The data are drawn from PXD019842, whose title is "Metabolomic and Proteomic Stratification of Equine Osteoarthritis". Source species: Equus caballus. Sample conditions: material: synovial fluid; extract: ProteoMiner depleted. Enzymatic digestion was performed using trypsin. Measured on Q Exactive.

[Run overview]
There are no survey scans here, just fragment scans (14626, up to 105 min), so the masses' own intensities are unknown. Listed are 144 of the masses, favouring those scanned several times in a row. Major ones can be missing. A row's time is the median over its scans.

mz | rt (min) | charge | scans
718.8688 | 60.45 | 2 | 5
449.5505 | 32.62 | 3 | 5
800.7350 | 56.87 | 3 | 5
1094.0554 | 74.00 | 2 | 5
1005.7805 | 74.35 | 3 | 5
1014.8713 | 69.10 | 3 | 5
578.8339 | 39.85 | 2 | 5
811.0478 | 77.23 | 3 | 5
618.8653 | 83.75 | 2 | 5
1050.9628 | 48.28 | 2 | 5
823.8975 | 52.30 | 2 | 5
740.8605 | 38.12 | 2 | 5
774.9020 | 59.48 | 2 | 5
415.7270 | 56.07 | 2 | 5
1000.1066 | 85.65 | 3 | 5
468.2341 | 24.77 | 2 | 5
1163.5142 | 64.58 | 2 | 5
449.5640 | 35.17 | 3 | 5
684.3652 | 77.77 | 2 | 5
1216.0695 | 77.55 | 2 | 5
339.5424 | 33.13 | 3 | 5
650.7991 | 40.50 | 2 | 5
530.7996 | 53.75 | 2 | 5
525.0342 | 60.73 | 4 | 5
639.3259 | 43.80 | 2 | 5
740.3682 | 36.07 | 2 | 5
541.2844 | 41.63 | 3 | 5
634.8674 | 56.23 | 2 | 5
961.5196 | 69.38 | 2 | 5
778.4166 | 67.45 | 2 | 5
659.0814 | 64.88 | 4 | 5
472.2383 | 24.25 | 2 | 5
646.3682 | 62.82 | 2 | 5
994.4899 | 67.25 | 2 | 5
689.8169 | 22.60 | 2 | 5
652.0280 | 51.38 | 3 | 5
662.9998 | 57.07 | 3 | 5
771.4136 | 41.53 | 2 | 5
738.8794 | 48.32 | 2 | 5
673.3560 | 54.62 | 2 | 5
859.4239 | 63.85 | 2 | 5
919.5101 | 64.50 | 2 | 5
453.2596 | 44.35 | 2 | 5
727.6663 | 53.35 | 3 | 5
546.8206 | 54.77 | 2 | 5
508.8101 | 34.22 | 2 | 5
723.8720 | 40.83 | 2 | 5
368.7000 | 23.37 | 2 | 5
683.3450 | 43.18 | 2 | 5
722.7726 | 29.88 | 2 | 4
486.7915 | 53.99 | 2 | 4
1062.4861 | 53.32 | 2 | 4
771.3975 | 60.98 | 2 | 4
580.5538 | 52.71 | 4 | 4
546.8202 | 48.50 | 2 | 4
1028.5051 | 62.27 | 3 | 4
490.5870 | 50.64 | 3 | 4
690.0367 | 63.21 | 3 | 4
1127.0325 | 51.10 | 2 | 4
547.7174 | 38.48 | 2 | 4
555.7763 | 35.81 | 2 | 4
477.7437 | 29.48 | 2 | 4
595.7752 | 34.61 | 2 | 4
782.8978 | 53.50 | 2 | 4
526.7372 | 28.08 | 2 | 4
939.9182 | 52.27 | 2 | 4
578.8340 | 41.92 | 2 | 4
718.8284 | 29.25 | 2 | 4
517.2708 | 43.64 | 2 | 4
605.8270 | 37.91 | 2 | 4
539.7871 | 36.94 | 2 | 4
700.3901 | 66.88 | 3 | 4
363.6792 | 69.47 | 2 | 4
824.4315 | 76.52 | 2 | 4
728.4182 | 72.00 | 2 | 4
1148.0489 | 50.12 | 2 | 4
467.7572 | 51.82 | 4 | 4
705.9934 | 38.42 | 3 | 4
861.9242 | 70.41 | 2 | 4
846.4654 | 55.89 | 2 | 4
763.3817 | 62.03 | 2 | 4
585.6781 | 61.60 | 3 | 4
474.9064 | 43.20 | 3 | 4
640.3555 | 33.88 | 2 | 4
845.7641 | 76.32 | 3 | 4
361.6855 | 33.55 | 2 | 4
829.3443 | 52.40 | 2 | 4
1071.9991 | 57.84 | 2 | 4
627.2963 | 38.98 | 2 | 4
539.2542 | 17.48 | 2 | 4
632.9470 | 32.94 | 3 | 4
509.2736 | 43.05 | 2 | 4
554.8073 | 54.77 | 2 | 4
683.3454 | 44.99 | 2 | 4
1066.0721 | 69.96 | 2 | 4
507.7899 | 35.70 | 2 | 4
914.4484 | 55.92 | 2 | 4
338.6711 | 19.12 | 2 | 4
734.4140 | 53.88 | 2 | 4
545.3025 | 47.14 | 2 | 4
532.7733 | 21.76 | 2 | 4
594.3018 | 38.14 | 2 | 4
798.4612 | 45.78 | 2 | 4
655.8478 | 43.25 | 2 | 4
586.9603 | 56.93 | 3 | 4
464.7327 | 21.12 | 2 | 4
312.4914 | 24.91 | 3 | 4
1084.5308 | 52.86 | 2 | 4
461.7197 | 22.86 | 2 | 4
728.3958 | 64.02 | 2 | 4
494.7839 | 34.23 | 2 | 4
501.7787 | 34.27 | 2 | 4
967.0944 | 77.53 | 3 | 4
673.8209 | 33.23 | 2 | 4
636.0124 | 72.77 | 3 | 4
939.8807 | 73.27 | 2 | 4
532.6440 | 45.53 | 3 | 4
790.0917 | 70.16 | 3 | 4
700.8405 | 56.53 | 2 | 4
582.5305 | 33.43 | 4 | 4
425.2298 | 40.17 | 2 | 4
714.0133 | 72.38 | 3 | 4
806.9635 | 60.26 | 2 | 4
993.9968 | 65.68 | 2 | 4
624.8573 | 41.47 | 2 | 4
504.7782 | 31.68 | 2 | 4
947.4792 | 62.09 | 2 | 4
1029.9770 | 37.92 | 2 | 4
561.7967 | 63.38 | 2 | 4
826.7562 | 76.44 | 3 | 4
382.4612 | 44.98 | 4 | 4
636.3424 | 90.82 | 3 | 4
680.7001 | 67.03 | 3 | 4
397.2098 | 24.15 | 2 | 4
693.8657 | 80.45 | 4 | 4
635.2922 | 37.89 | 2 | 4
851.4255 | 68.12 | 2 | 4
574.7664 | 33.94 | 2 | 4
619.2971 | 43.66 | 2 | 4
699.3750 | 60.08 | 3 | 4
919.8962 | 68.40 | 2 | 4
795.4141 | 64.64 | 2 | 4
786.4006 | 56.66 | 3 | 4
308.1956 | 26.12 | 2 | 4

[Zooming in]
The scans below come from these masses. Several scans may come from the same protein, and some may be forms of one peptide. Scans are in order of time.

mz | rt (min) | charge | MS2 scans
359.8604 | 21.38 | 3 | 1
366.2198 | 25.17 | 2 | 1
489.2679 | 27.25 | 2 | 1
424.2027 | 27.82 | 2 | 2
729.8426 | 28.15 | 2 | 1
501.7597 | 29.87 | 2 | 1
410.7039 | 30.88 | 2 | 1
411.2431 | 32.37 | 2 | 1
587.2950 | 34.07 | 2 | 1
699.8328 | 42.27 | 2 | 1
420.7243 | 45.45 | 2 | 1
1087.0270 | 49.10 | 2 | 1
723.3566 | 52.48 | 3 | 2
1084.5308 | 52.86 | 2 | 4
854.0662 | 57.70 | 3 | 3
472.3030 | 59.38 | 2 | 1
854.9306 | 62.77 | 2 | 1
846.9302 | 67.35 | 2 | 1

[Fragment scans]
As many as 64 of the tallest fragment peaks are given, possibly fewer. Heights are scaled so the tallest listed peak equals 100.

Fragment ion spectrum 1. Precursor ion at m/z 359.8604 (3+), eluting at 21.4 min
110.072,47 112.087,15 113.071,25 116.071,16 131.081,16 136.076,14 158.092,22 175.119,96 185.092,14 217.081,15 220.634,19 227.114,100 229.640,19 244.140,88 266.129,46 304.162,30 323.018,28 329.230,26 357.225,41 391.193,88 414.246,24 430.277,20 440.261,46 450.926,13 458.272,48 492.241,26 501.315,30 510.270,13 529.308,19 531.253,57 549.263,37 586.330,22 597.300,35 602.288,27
Marked peaks: 175.12 [y1], 304.16 [y2], 391.19 [y3], 492.24 [y4], 549.26 [y5], 244.14 [b2], 357.23 [b3], 458.27 [b4], 229.64 [b4²⁺], 529.31 [b5], 586.33 [b6], 158.09 [y1-NH3], 531.25 [y5-H2O], 266.13 [y5-H2O²⁺], 602.29 [y6-H2O], 227.11 [b2-NH3], 440.26 [b4-H2O], 220.63 [b4-H2O²⁺], 329.23 [a3], 430.28 [a4], 501.32 [a5], 217.08 [internal SE], 112.09 [imm. R-NH3]
Putative IDs:
  SRITAGTSER: confident, 99%
Source protein: Inter-alpha-trypsin inhibitor heavy chain 4 (ITIH4, A0A3Q2H3F6)

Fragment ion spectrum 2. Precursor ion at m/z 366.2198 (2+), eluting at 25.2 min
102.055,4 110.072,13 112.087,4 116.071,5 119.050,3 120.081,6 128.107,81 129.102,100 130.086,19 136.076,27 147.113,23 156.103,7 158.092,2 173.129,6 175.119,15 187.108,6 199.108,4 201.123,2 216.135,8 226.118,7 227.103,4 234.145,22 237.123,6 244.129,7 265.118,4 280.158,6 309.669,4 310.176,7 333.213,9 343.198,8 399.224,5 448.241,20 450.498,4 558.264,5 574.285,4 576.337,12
Marked peaks: 147.11 [y1], 234.15 [y2], 333.21 [y3], 399.22 [b4], 129.10 [y1-H2O], 130.09 [y1-NH3], 216.14 [y2-H2O]
Putative IDs:
  PSTLVSK: tentative, 45%
  LEGVVSK: doubtful, 15%
  anything else: tentative, 40%

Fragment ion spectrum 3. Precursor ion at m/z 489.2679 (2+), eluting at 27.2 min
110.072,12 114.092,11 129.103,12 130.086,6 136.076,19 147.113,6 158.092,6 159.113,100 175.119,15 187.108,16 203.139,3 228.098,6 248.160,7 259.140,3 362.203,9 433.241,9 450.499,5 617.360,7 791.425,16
Marked peaks: 147.11 [y1], 248.16 [y2], 362.20 [y3], 433.24 [y4], 617.36 [y6], 791.43 [y8], 187.11 [b2], 129.10 [y1-H2O], 130.09 [y1-NH3], 159.11 [a2]
Putative IDs:
  SVSSALANTK: confident, 99%
Source protein: Histidine-rich glycoprotein (hrg, A0A915VF08)

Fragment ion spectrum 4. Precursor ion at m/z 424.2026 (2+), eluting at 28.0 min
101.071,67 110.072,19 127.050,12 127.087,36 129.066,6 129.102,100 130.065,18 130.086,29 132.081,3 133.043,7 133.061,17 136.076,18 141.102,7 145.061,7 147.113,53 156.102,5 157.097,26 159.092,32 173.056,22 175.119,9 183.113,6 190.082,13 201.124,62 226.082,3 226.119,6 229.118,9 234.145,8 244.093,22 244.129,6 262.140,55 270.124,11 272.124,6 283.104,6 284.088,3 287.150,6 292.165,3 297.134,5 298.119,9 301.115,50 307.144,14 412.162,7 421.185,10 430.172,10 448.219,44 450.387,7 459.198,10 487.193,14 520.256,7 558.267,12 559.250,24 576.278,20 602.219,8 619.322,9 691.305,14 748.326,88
Marked peaks: 147.11 [y1], 262.14 [y2], 448.22 [y3], 576.28 [y4], 691.31 [y5], 748.33 [y6], 157.10 [b2], 272.12 [b3], 130.09 [y1-NH3], 558.27 [y4-H2O], 559.25 [y4-NH3], 129.10 [a2], 244.13 [a3], 145.06 [internal GD-CO], 173.06 [internal GD], 244.09 [internal DQ], 301.12 [internal GDQ], 430.17 [internal DQW], 487.19 [internal GDQW], 101.07 [imm. Q], 159.09 [imm. W]
Putative IDs:
  VGDQWDK: confident, 99%
Source protein: Fibronectin (FN1, Q28377)

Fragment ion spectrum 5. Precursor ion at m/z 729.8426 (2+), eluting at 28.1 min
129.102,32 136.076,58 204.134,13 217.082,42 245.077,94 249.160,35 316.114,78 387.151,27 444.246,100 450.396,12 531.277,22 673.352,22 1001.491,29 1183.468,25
Marked peaks: 444.25 [y4], 531.28 [y5], 673.35 [y7], 1001.49 [y11], 245.08 [b2], 316.11 [b3], 387.15 [b4], 129.10 [y1-H2O], 217.08 [a2]
Putative IDs:
  DEAAAGAEAAASPAEK: fairly confident, 90%
Source protein: Myristoylated alanine-rich C-kinase substrate (MARCKS, A0A3Q2I5K2)

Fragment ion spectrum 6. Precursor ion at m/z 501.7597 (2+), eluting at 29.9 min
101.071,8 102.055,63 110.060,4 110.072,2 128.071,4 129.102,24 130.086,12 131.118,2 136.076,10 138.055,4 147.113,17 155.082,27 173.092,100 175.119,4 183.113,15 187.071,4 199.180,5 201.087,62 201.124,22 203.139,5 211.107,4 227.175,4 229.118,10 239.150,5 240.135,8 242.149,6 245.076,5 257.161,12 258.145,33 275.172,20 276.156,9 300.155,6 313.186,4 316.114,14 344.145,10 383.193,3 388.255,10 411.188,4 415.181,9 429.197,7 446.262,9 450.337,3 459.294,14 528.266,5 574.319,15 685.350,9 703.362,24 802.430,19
Marked peaks: 147.11 [y1], 276.16 [y2], 574.32 [y5], 703.36 [y6], 802.43 [y7], 201.09 [b2], 300.16 [b3], 429.20 [b4], 129.10 [y1-H2O], 130.09 [y1-NH3], 258.15 [y2-H2O], 685.35 [y6-H2O], 411.19 [b4-H2O], 102.06 [a1], 173.09 [a2], 201.12 [internal VE-CO], 211.11 [internal VE-H2O], 229.12 [internal VE]
Putative IDs:
  EAVEIANEK: confident, 99%
Source protein: Zinc finger protein basonuclin-1 (BNC1, A0A3Q2HAJ8)

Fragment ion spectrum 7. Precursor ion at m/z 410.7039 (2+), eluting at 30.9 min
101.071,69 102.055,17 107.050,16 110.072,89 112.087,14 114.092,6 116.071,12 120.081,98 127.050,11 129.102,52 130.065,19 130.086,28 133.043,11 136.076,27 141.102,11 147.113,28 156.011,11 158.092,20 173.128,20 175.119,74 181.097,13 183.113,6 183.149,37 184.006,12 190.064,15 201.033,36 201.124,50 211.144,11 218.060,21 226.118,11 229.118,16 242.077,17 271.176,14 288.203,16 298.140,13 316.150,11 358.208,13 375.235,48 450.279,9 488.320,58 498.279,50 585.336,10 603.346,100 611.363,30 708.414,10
Marked peaks: 175.12 [y1], 288.20 [y2], 375.24 [y3], 488.32 [y4], 603.35 [y5], 218.06 [b2], 158.09 [y1-NH3], 271.18 [y2-NH3], 358.21 [y3-NH3], 585.34 [y5-H2O], 190.06 [a2], 298.14 [internal DLS-H2O], 316.15 [internal DLS], 112.09 [imm. R-NH3], 133.04 [imm. C(cam)]
Putative IDs:
  GC[+57.0215]DLSIR: confident, 99%
Source protein: Galectin-3-binding protein (LGALS3BP, A0A3Q2I8H8)

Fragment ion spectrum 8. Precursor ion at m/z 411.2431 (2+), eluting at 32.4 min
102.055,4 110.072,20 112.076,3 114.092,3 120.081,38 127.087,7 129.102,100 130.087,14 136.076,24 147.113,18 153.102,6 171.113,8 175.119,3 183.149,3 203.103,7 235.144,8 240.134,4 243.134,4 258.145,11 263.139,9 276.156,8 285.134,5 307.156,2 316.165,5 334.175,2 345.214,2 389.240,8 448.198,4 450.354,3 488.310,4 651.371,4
Marked peaks: 147.11 [y1], 276.16 [y2], 389.24 [y3], 488.31 [y4], 651.37 [y5], 171.11 [b2], 334.18 [b3], 129.10 [y1-H2O], 130.09 [y1-NH3], 258.15 [y2-H2O], 153.10 [b2-H2O], 316.17 [b3-H2O], 102.06 [imm. E], 136.08 [imm. Y]
Putative IDs:
  LGYVLEK: confident, 99%
Source protein: Titin (TTN, A0A5F5PKC5)

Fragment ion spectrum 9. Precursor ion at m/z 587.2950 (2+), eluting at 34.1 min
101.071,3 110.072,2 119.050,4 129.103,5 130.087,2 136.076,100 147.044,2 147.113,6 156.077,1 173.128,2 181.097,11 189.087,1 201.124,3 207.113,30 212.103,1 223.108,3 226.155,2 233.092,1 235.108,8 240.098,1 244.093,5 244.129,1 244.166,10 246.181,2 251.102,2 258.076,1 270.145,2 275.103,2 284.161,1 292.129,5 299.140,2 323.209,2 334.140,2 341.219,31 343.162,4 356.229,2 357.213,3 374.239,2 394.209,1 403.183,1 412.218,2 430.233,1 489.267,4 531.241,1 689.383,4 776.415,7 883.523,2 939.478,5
Marked peaks: 147.11 [y1], 246.18 [y2], 374.24 [y3], 489.27 [y4], 689.38 [y6], 776.42 [y7], 939.48 [y8], 235.11 [b2], 129.10 [y1-H2O], 130.09 [y1-NH3], 356.23 [y3-H2O], 357.21 [y3-NH3], 207.11 [a2], 173.13 [internal TV-CO], 189.09 [internal ST], 201.12 [internal TV], 223.11 [internal YS-CO], 233.09 [internal YS-H2O], 244.09 [internal DQ], 251.10 [internal YS], 343.16 [internal VDQ], 403.18 [internal STVD], 101.07 [imm. Q], 136.08 [imm. Y]
Putative IDs:
  AYYSTVDQVK: confident, 99%
Source protein: Ceruloplasmin (CP, F6PQ46)

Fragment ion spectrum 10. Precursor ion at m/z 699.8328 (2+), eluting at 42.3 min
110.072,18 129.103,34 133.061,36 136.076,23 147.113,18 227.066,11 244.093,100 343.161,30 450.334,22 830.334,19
Marked peaks: 147.11 [y1], 830.33 [y7], 244.09 [b2], 343.16 [b3], 129.10 [y1-H2O], 227.07 [b2-NH3], 136.08 [imm. Y]
Putative IDs:
  DQVLISC[+57.0215]DTGYK: fairly confident, 90%
Source protein: Complement C1s subcomponent (MASP1, A0A3Q2LEZ9)

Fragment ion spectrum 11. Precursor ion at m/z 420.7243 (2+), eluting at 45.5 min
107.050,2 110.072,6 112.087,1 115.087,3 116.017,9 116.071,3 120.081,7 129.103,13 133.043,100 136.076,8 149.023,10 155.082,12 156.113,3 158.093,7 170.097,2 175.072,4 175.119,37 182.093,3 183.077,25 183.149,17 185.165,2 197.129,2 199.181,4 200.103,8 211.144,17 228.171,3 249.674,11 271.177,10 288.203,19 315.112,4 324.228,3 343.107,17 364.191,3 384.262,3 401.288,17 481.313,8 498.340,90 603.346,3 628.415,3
Marked peaks: 175.12 [y1], 288.20 [y2], 401.29 [y3], 498.34 [y4], 249.67 [y4²⁺], 183.08 [b2], 343.11 [b3], 158.09 [y1-NH3], 271.18 [y2-NH3], 384.26 [y3-NH3], 481.31 [y4-NH3], 155.08 [a2], 315.11 [a3], 183.15 [internal PL-CO], 211.14 [internal PL], 324.23 [internal PLI], 112.09 [imm. R-NH3], 133.04 [imm. C(cam)]
Putative IDs:
  [-17.0265]-QAC[+57.0215]PLIR: confident, 99%
Source protein: BPI fold containing family A member 2 (BPIFA2, F7DU87)

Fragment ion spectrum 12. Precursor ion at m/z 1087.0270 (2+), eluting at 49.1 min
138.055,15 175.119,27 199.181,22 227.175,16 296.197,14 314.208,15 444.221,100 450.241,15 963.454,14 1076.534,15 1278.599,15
Marked peaks: 175.12 [y1], 444.22 [y4], 963.45 [y8], 1076.53 [y9], 1278.60 [y11], 227.18 [b2], 314.21 [b3], 296.20 [b3-H2O], 199.18 [a2]
Putative IDs:
  LISVDTEHSDIYLQN[+0.9840]GPDR: fairly confident, 90%
Source protein: Ceruloplasmin (CP, F6PQ46)

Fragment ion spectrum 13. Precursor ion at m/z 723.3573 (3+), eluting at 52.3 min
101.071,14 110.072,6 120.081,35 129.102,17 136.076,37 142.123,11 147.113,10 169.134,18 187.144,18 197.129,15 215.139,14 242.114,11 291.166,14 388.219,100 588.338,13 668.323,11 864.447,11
Marked peaks: 147.11 [y1], 291.17 [y3], 388.22 [y4], 588.34 [y6], 864.45 [y8], 215.14 [b2], 129.10 [y1-H2O], 197.13 [b2-H2O], 187.14 [a2], 242.11 [internal PGS], 101.07 [imm. Q], 120.08 [imm. F], 136.08 [imm. Y]
Putative IDs:
  ITYGETGGNSPVQEFTVPGSK: fairly confident, 90%
Source protein: Fibronectin (FN1, Q28377)

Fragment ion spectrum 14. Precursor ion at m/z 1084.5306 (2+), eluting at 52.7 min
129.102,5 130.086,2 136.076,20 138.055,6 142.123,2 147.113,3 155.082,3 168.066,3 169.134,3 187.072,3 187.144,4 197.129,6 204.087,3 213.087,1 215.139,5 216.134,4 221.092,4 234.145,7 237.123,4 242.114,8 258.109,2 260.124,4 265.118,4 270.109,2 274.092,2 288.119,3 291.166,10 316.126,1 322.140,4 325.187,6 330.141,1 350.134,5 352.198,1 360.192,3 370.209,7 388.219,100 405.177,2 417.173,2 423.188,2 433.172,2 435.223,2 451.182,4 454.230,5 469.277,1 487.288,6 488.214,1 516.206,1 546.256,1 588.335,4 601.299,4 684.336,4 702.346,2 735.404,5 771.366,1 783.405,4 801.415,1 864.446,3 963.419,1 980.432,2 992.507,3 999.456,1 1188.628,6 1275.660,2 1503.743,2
The same neutral mass as scan 13, at another charge and at about the same time. The peaks in common include scan 13's b2, y1, y3, y4, y6 and y8.
Marked peaks: 147.11 [y1], 234.15 [y2], 291.17 [y3], 388.22 [y4], 487.29 [y5], 588.34 [y6], 735.40 [y7], 864.45 [y8], 992.51 [y9], 1188.63 [y11], 1275.66 [y12], 1503.74 [y15], 215.14 [b2], 435.22 [b4], 980.43 [b10], 129.10 [y1-H2O], 130.09 [y1-NH3], 216.13 [y2-H2O], 370.21 [y4-H2O], 469.28 [y5-H2O], 197.13 [b2-H2O], 360.19 [b3-H2O], 546.26 [b5-H2O], 187.14 [a2], 155.08 [internal PG], 187.07 [internal GE], 221.09 [internal YG], 237.12 [internal TY-CO], 242.11 [internal PGS], 258.11 [internal QE], 265.12 [internal TY], 270.11 [internal GET-H2O], 288.12 [internal GET], 316.13 [internal GGNS], 322.14 [internal TYG], 325.19 [internal PVQ], 330.14 [internal TGGN], 350.13 [internal YGE], 405.18 [internal QEF], 451.18 [internal TYGE], 454.23 [internal PVQE], 601.30 [internal PVQEF], 702.35 [internal PVQEFT], 136.08 [imm. Y]
Putative IDs:
  ITYGETGGNSPVQEFTVPGSK: confident, 99%
Source protein: Fibronectin (FN1, Q28377)

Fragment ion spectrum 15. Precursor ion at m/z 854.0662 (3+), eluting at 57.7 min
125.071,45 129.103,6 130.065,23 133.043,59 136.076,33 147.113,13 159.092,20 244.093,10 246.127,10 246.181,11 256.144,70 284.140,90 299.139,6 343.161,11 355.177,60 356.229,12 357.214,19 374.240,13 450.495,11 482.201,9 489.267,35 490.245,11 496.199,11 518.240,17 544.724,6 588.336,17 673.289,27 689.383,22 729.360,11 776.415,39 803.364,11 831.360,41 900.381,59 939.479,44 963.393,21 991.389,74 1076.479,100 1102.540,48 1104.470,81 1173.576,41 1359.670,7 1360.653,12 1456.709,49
Compared with scan 9, the neutral mass is about 1386.60 Da heavier. Recurring here: scan 9's y1, y2, y3, y4, y6, y7 and y8.
Marked peaks: 147.11 [y1], 246.18 [y2], 374.24 [y3], 489.27 [y4], 588.34 [y5], 689.38 [y6], 776.42 [y7], 939.48 [y8], 1102.54 [y9], 1173.58 [y10], 1359.67 [y11], 1456.71 [y12], 673.29 [b7], 831.36 [b9], 991.39 [b10], 496.20 [b10²⁺], 1104.47 [b11], 129.10 [y1-H2O], 356.23 [y3-H2O], 357.21 [y3-NH3], 803.36 [a9], 963.39 [a10], 1076.48 [a11], 244.09 [internal DQ], 256.14 [internal PW-CO], 284.14 [internal PW], 343.16 [internal VDQ], 355.18 [internal PWA], 518.24 [internal PWAY], 133.04 [imm. C(cam)], 136.08 [imm. Y], 159.09 [imm. W]
Putative IDs:
  SGAGREDSAC[+57.0215]IPWAYYSTVDQVK: confident, 99%
Source protein: Ceruloplasmin (CP, F6PQ46)

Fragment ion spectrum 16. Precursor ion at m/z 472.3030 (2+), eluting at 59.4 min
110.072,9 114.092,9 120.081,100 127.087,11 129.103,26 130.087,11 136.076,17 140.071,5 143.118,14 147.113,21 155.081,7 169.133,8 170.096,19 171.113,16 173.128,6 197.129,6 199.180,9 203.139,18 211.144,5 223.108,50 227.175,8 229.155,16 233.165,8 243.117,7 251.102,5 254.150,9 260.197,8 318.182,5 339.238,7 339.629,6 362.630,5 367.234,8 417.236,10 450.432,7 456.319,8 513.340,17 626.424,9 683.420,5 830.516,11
Marked peaks: 147.11 [y1], 260.20 [y2], 456.32 [y4], 513.34 [y5], 626.42 [y6], 830.52 [y8], 171.11 [b2], 318.18 [b3], 129.10 [y1-H2O], 130.09 [y1-NH3], 143.12 [a2], 127.09 [internal GP-CO], 155.08 [internal GP], 169.13 [internal PV-CO], 197.13 [internal PV], 254.15 [internal GPV], 367.23 [internal LGPV], 120.08 [imm. F]
Putative IDs:
  LGFLGPVIK: confident, 99%
Source protein: Ceruloplasmin (CP, F6PQ46)

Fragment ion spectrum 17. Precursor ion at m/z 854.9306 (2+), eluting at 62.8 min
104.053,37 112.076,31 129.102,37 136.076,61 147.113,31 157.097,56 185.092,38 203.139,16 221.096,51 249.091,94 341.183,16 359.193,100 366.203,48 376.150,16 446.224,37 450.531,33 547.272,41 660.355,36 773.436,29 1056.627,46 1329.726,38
Marked peaks: 147.11 [y1], 359.19 [y3], 446.22 [y4], 547.27 [y5], 660.36 [y6], 773.44 [y7], 1056.63 [y10], 1329.73 [y13], 249.09 [b2], 129.10 [y1-H2O], 341.18 [y3-H2O], 185.09 [b2-CH4SO], 221.10 [a2], 104.05 [imm. M]
Putative IDs:
  M[+15.9949]TMDSAGLLLLTSPDK: fairly confident, 95%
  MTM[+15.9949]DSAGLLLLTSPDK: doubtful, 5%
Source protein: Inter-alpha-trypsin inhibitor heavy chain 4 (ITIH4, A0A3Q2H3F6)

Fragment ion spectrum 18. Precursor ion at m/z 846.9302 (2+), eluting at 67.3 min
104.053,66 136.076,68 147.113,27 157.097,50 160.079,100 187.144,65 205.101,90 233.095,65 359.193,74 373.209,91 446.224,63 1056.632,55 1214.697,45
Relative to scan 17, the neutral mass is about 16.00 Da lighter. Shared peaks include that scan's y1, y3, y4 and y10. Moved by the same mass: that scan's b2 to 233.10.
Marked peaks: 147.11 [y1], 359.19 [y3], 446.22 [y4], 1056.63 [y10], 1214.70 [y12], 233.10 [b2], 205.10 [a2], 104.05 [imm. M]
Putative IDs:
  MTMDSAGLLLLTSPDK: fairly confident, 90%
Source protein: Inter-alpha-trypsin inhibitor heavy chain 4 (ITIH4, A0A3Q2H3F6)

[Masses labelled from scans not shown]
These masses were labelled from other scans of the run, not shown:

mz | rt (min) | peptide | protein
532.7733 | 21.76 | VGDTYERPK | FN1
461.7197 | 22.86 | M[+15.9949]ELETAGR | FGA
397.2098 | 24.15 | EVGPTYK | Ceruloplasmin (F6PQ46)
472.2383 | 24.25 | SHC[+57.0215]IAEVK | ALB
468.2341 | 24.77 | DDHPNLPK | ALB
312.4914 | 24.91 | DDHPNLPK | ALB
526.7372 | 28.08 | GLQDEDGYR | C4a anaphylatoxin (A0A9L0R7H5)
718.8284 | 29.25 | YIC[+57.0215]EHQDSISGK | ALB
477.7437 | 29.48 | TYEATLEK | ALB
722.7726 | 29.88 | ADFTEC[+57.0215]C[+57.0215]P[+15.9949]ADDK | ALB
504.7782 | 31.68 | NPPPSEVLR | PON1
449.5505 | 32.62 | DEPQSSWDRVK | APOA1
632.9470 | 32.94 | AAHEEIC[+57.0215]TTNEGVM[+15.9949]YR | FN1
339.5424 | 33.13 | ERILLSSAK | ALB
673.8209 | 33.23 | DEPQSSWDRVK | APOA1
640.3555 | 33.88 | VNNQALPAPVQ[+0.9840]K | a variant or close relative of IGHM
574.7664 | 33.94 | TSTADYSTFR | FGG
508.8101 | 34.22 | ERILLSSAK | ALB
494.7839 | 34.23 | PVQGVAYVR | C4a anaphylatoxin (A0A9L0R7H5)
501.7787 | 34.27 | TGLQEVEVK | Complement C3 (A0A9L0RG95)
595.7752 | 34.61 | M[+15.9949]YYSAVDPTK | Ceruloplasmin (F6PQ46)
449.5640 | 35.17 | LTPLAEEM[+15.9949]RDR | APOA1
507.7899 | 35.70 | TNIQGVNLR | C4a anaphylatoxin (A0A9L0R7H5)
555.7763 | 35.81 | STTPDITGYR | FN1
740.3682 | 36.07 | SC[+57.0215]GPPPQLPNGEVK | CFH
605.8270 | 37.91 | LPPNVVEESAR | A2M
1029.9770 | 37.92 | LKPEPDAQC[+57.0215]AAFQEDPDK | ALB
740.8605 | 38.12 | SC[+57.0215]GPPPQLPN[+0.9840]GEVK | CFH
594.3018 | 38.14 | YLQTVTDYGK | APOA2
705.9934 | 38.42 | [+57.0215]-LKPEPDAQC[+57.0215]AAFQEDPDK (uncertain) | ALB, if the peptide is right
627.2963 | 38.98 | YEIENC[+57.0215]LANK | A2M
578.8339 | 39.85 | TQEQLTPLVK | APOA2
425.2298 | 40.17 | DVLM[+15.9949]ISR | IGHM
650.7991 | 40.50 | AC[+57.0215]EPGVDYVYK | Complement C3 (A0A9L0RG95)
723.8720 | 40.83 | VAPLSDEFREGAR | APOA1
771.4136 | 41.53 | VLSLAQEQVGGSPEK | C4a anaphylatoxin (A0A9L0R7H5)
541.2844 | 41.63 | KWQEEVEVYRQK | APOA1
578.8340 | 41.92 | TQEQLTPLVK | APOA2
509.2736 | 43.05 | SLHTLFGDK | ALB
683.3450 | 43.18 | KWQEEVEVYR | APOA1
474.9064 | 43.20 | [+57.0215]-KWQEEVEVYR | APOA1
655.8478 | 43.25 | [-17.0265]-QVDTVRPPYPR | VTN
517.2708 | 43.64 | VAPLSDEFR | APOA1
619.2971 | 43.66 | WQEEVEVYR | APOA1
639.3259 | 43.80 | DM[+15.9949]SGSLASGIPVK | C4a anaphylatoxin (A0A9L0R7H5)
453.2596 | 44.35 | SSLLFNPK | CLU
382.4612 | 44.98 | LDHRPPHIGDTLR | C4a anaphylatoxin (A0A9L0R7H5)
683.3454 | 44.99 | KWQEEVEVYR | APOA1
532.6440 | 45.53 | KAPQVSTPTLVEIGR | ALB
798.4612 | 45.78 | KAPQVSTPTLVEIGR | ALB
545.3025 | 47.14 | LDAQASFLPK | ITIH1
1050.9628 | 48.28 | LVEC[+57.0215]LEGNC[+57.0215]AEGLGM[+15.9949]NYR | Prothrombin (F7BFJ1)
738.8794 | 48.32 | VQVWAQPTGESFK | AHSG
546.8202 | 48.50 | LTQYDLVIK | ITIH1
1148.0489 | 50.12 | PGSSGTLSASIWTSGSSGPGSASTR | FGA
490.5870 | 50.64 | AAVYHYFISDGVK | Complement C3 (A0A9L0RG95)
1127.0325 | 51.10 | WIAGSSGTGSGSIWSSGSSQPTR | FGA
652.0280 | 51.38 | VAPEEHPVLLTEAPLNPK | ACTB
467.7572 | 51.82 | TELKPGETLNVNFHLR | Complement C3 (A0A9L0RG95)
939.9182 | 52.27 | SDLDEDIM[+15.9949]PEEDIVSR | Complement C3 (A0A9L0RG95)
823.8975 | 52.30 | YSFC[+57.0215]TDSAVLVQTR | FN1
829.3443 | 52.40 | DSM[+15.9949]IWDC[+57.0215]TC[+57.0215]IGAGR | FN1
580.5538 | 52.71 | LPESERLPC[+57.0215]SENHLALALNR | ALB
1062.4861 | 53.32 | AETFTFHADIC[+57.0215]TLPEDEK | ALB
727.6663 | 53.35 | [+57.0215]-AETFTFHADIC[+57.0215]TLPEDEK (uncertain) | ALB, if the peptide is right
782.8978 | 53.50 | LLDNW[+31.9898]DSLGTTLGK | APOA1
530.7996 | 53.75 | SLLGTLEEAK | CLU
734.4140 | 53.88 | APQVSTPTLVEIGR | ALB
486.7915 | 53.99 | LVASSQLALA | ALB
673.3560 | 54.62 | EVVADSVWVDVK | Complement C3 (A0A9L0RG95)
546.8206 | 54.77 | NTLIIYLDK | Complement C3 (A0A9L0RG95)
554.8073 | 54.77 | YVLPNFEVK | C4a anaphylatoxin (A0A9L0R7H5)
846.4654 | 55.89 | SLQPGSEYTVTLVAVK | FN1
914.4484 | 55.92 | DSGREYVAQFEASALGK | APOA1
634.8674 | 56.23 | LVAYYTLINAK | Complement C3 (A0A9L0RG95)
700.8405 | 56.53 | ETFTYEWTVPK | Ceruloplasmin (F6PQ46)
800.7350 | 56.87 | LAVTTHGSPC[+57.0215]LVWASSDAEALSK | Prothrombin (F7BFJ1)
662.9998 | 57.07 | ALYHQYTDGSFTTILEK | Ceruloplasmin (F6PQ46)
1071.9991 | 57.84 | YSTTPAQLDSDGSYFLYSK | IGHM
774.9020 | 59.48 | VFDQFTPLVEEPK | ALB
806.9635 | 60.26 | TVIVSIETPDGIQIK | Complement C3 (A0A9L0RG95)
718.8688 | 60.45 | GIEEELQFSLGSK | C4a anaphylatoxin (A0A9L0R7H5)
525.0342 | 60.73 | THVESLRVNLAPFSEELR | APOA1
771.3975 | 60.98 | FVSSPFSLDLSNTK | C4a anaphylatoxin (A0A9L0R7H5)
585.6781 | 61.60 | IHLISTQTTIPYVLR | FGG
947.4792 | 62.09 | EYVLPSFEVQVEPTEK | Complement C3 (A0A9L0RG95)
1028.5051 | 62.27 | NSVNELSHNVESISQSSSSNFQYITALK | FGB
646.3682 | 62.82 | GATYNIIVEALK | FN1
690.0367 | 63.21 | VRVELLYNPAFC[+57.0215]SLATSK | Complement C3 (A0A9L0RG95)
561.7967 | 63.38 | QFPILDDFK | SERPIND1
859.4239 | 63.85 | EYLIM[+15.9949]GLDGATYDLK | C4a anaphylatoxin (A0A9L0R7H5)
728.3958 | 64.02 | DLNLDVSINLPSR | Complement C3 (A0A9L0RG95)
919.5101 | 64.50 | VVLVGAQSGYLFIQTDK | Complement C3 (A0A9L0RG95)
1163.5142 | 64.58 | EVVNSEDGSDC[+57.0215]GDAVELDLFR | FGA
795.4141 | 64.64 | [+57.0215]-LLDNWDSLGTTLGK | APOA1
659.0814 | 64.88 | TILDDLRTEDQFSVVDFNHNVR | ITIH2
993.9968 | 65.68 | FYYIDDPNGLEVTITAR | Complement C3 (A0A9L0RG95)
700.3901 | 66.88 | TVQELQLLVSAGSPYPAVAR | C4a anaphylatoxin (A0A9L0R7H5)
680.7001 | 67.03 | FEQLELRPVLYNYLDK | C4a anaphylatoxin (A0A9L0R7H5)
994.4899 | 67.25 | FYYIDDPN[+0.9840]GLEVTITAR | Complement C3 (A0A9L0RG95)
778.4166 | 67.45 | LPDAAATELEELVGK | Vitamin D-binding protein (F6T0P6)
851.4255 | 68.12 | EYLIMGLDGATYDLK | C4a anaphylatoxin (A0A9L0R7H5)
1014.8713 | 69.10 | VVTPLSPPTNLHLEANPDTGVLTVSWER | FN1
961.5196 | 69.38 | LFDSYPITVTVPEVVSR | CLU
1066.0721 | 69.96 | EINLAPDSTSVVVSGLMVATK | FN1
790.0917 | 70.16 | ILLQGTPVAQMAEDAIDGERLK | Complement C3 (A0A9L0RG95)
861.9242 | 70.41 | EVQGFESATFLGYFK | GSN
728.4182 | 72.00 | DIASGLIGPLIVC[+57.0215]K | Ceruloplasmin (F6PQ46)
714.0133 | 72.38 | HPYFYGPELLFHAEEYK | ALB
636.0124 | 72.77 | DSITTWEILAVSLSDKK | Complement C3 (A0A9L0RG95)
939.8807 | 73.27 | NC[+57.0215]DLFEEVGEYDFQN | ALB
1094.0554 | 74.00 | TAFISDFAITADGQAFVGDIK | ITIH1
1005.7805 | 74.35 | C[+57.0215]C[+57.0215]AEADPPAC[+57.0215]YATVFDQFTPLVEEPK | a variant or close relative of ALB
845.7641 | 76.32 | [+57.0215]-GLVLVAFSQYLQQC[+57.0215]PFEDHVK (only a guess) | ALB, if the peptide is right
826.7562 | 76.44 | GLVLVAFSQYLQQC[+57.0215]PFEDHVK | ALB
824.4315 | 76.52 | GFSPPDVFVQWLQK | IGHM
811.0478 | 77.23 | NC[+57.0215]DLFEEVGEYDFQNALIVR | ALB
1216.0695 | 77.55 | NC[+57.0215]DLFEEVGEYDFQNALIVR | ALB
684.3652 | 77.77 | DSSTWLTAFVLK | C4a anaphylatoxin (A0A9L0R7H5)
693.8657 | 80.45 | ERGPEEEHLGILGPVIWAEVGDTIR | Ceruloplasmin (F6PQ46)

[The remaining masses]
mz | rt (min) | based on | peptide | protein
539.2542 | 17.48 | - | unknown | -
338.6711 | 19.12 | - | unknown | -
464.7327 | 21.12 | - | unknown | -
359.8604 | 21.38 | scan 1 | SRITAGTSER | ITIH4
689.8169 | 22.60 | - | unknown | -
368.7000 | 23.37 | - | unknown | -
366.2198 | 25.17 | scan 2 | PSTLVSK (only a guess) | -
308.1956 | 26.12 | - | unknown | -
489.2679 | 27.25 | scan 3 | SVSSALANTK | hrg
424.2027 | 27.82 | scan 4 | VGDQWDK | FN1
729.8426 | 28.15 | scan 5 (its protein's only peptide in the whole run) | DEAAAGAEAAASPAEK | MARCKS (rests on one peptide)
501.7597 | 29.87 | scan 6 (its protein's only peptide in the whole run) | EAVEIANEK | BNC1 (rests on one peptide)
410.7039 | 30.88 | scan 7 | GC[+57.0215]DLSIR | LGALS3BP
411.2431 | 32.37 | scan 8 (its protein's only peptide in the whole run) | LGYVLEK | TTN (rests on one peptide)
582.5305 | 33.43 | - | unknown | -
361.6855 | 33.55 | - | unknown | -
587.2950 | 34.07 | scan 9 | AYYSTVDQVK | Ceruloplasmin (F6PQ46)
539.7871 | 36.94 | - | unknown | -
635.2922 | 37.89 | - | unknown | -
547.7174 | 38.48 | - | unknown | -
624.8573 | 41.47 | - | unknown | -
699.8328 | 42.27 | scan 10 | DQVLISC[+57.0215]DTGYK | MASP1
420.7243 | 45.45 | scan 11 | [-17.0265]-QAC[+57.0215]PLIR | BPIFA2
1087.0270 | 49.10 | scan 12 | LISVDTEHSDIYLQN[+0.9840]GPDR | Ceruloplasmin (F6PQ46)
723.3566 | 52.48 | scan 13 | ITYGETGGNSPVQEFTVPGSK | FN1
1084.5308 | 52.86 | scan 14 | ITYGETGGNSPVQEFTVPGSK | FN1
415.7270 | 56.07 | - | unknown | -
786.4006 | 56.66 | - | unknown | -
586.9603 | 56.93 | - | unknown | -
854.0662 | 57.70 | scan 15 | SGAGREDSAC[+57.0215]IPWAYYSTVDQVK | Ceruloplasmin (F6PQ46)
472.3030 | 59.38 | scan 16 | LGFLGPVIK | Ceruloplasmin (F6PQ46)
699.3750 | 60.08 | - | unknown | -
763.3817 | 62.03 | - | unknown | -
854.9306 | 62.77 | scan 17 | M[+15.9949]TMDSAGLLLLTSPDK (site uncertain) | ITIH4
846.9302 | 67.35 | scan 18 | MTMDSAGLLLLTSPDK | ITIH4
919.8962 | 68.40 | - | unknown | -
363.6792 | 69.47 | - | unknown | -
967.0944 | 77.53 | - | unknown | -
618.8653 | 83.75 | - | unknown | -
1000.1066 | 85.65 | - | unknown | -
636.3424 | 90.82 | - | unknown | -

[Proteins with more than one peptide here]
- Scans 1, 17 and 18: 2 peptides of Inter-alpha-trypsin inhibitor heavy chain 4 (ITIH4, A0A3Q2H3F6). These scans cover residues 711-720 and 881-896 of its 984 residues.
- Scans 4, 13 and 14: 2 peptides of Fibronectin (FN1, Q28377). These scans cover residues 480-486 and 1571-1591 of its 2477 residues.
- Scans 9, 12, 15 and 16: 4 peptides of Ceruloplasmin (CP, F6PQ46). These scans cover residues 43-61, 89-97 and 863-885 of its 1066 residues.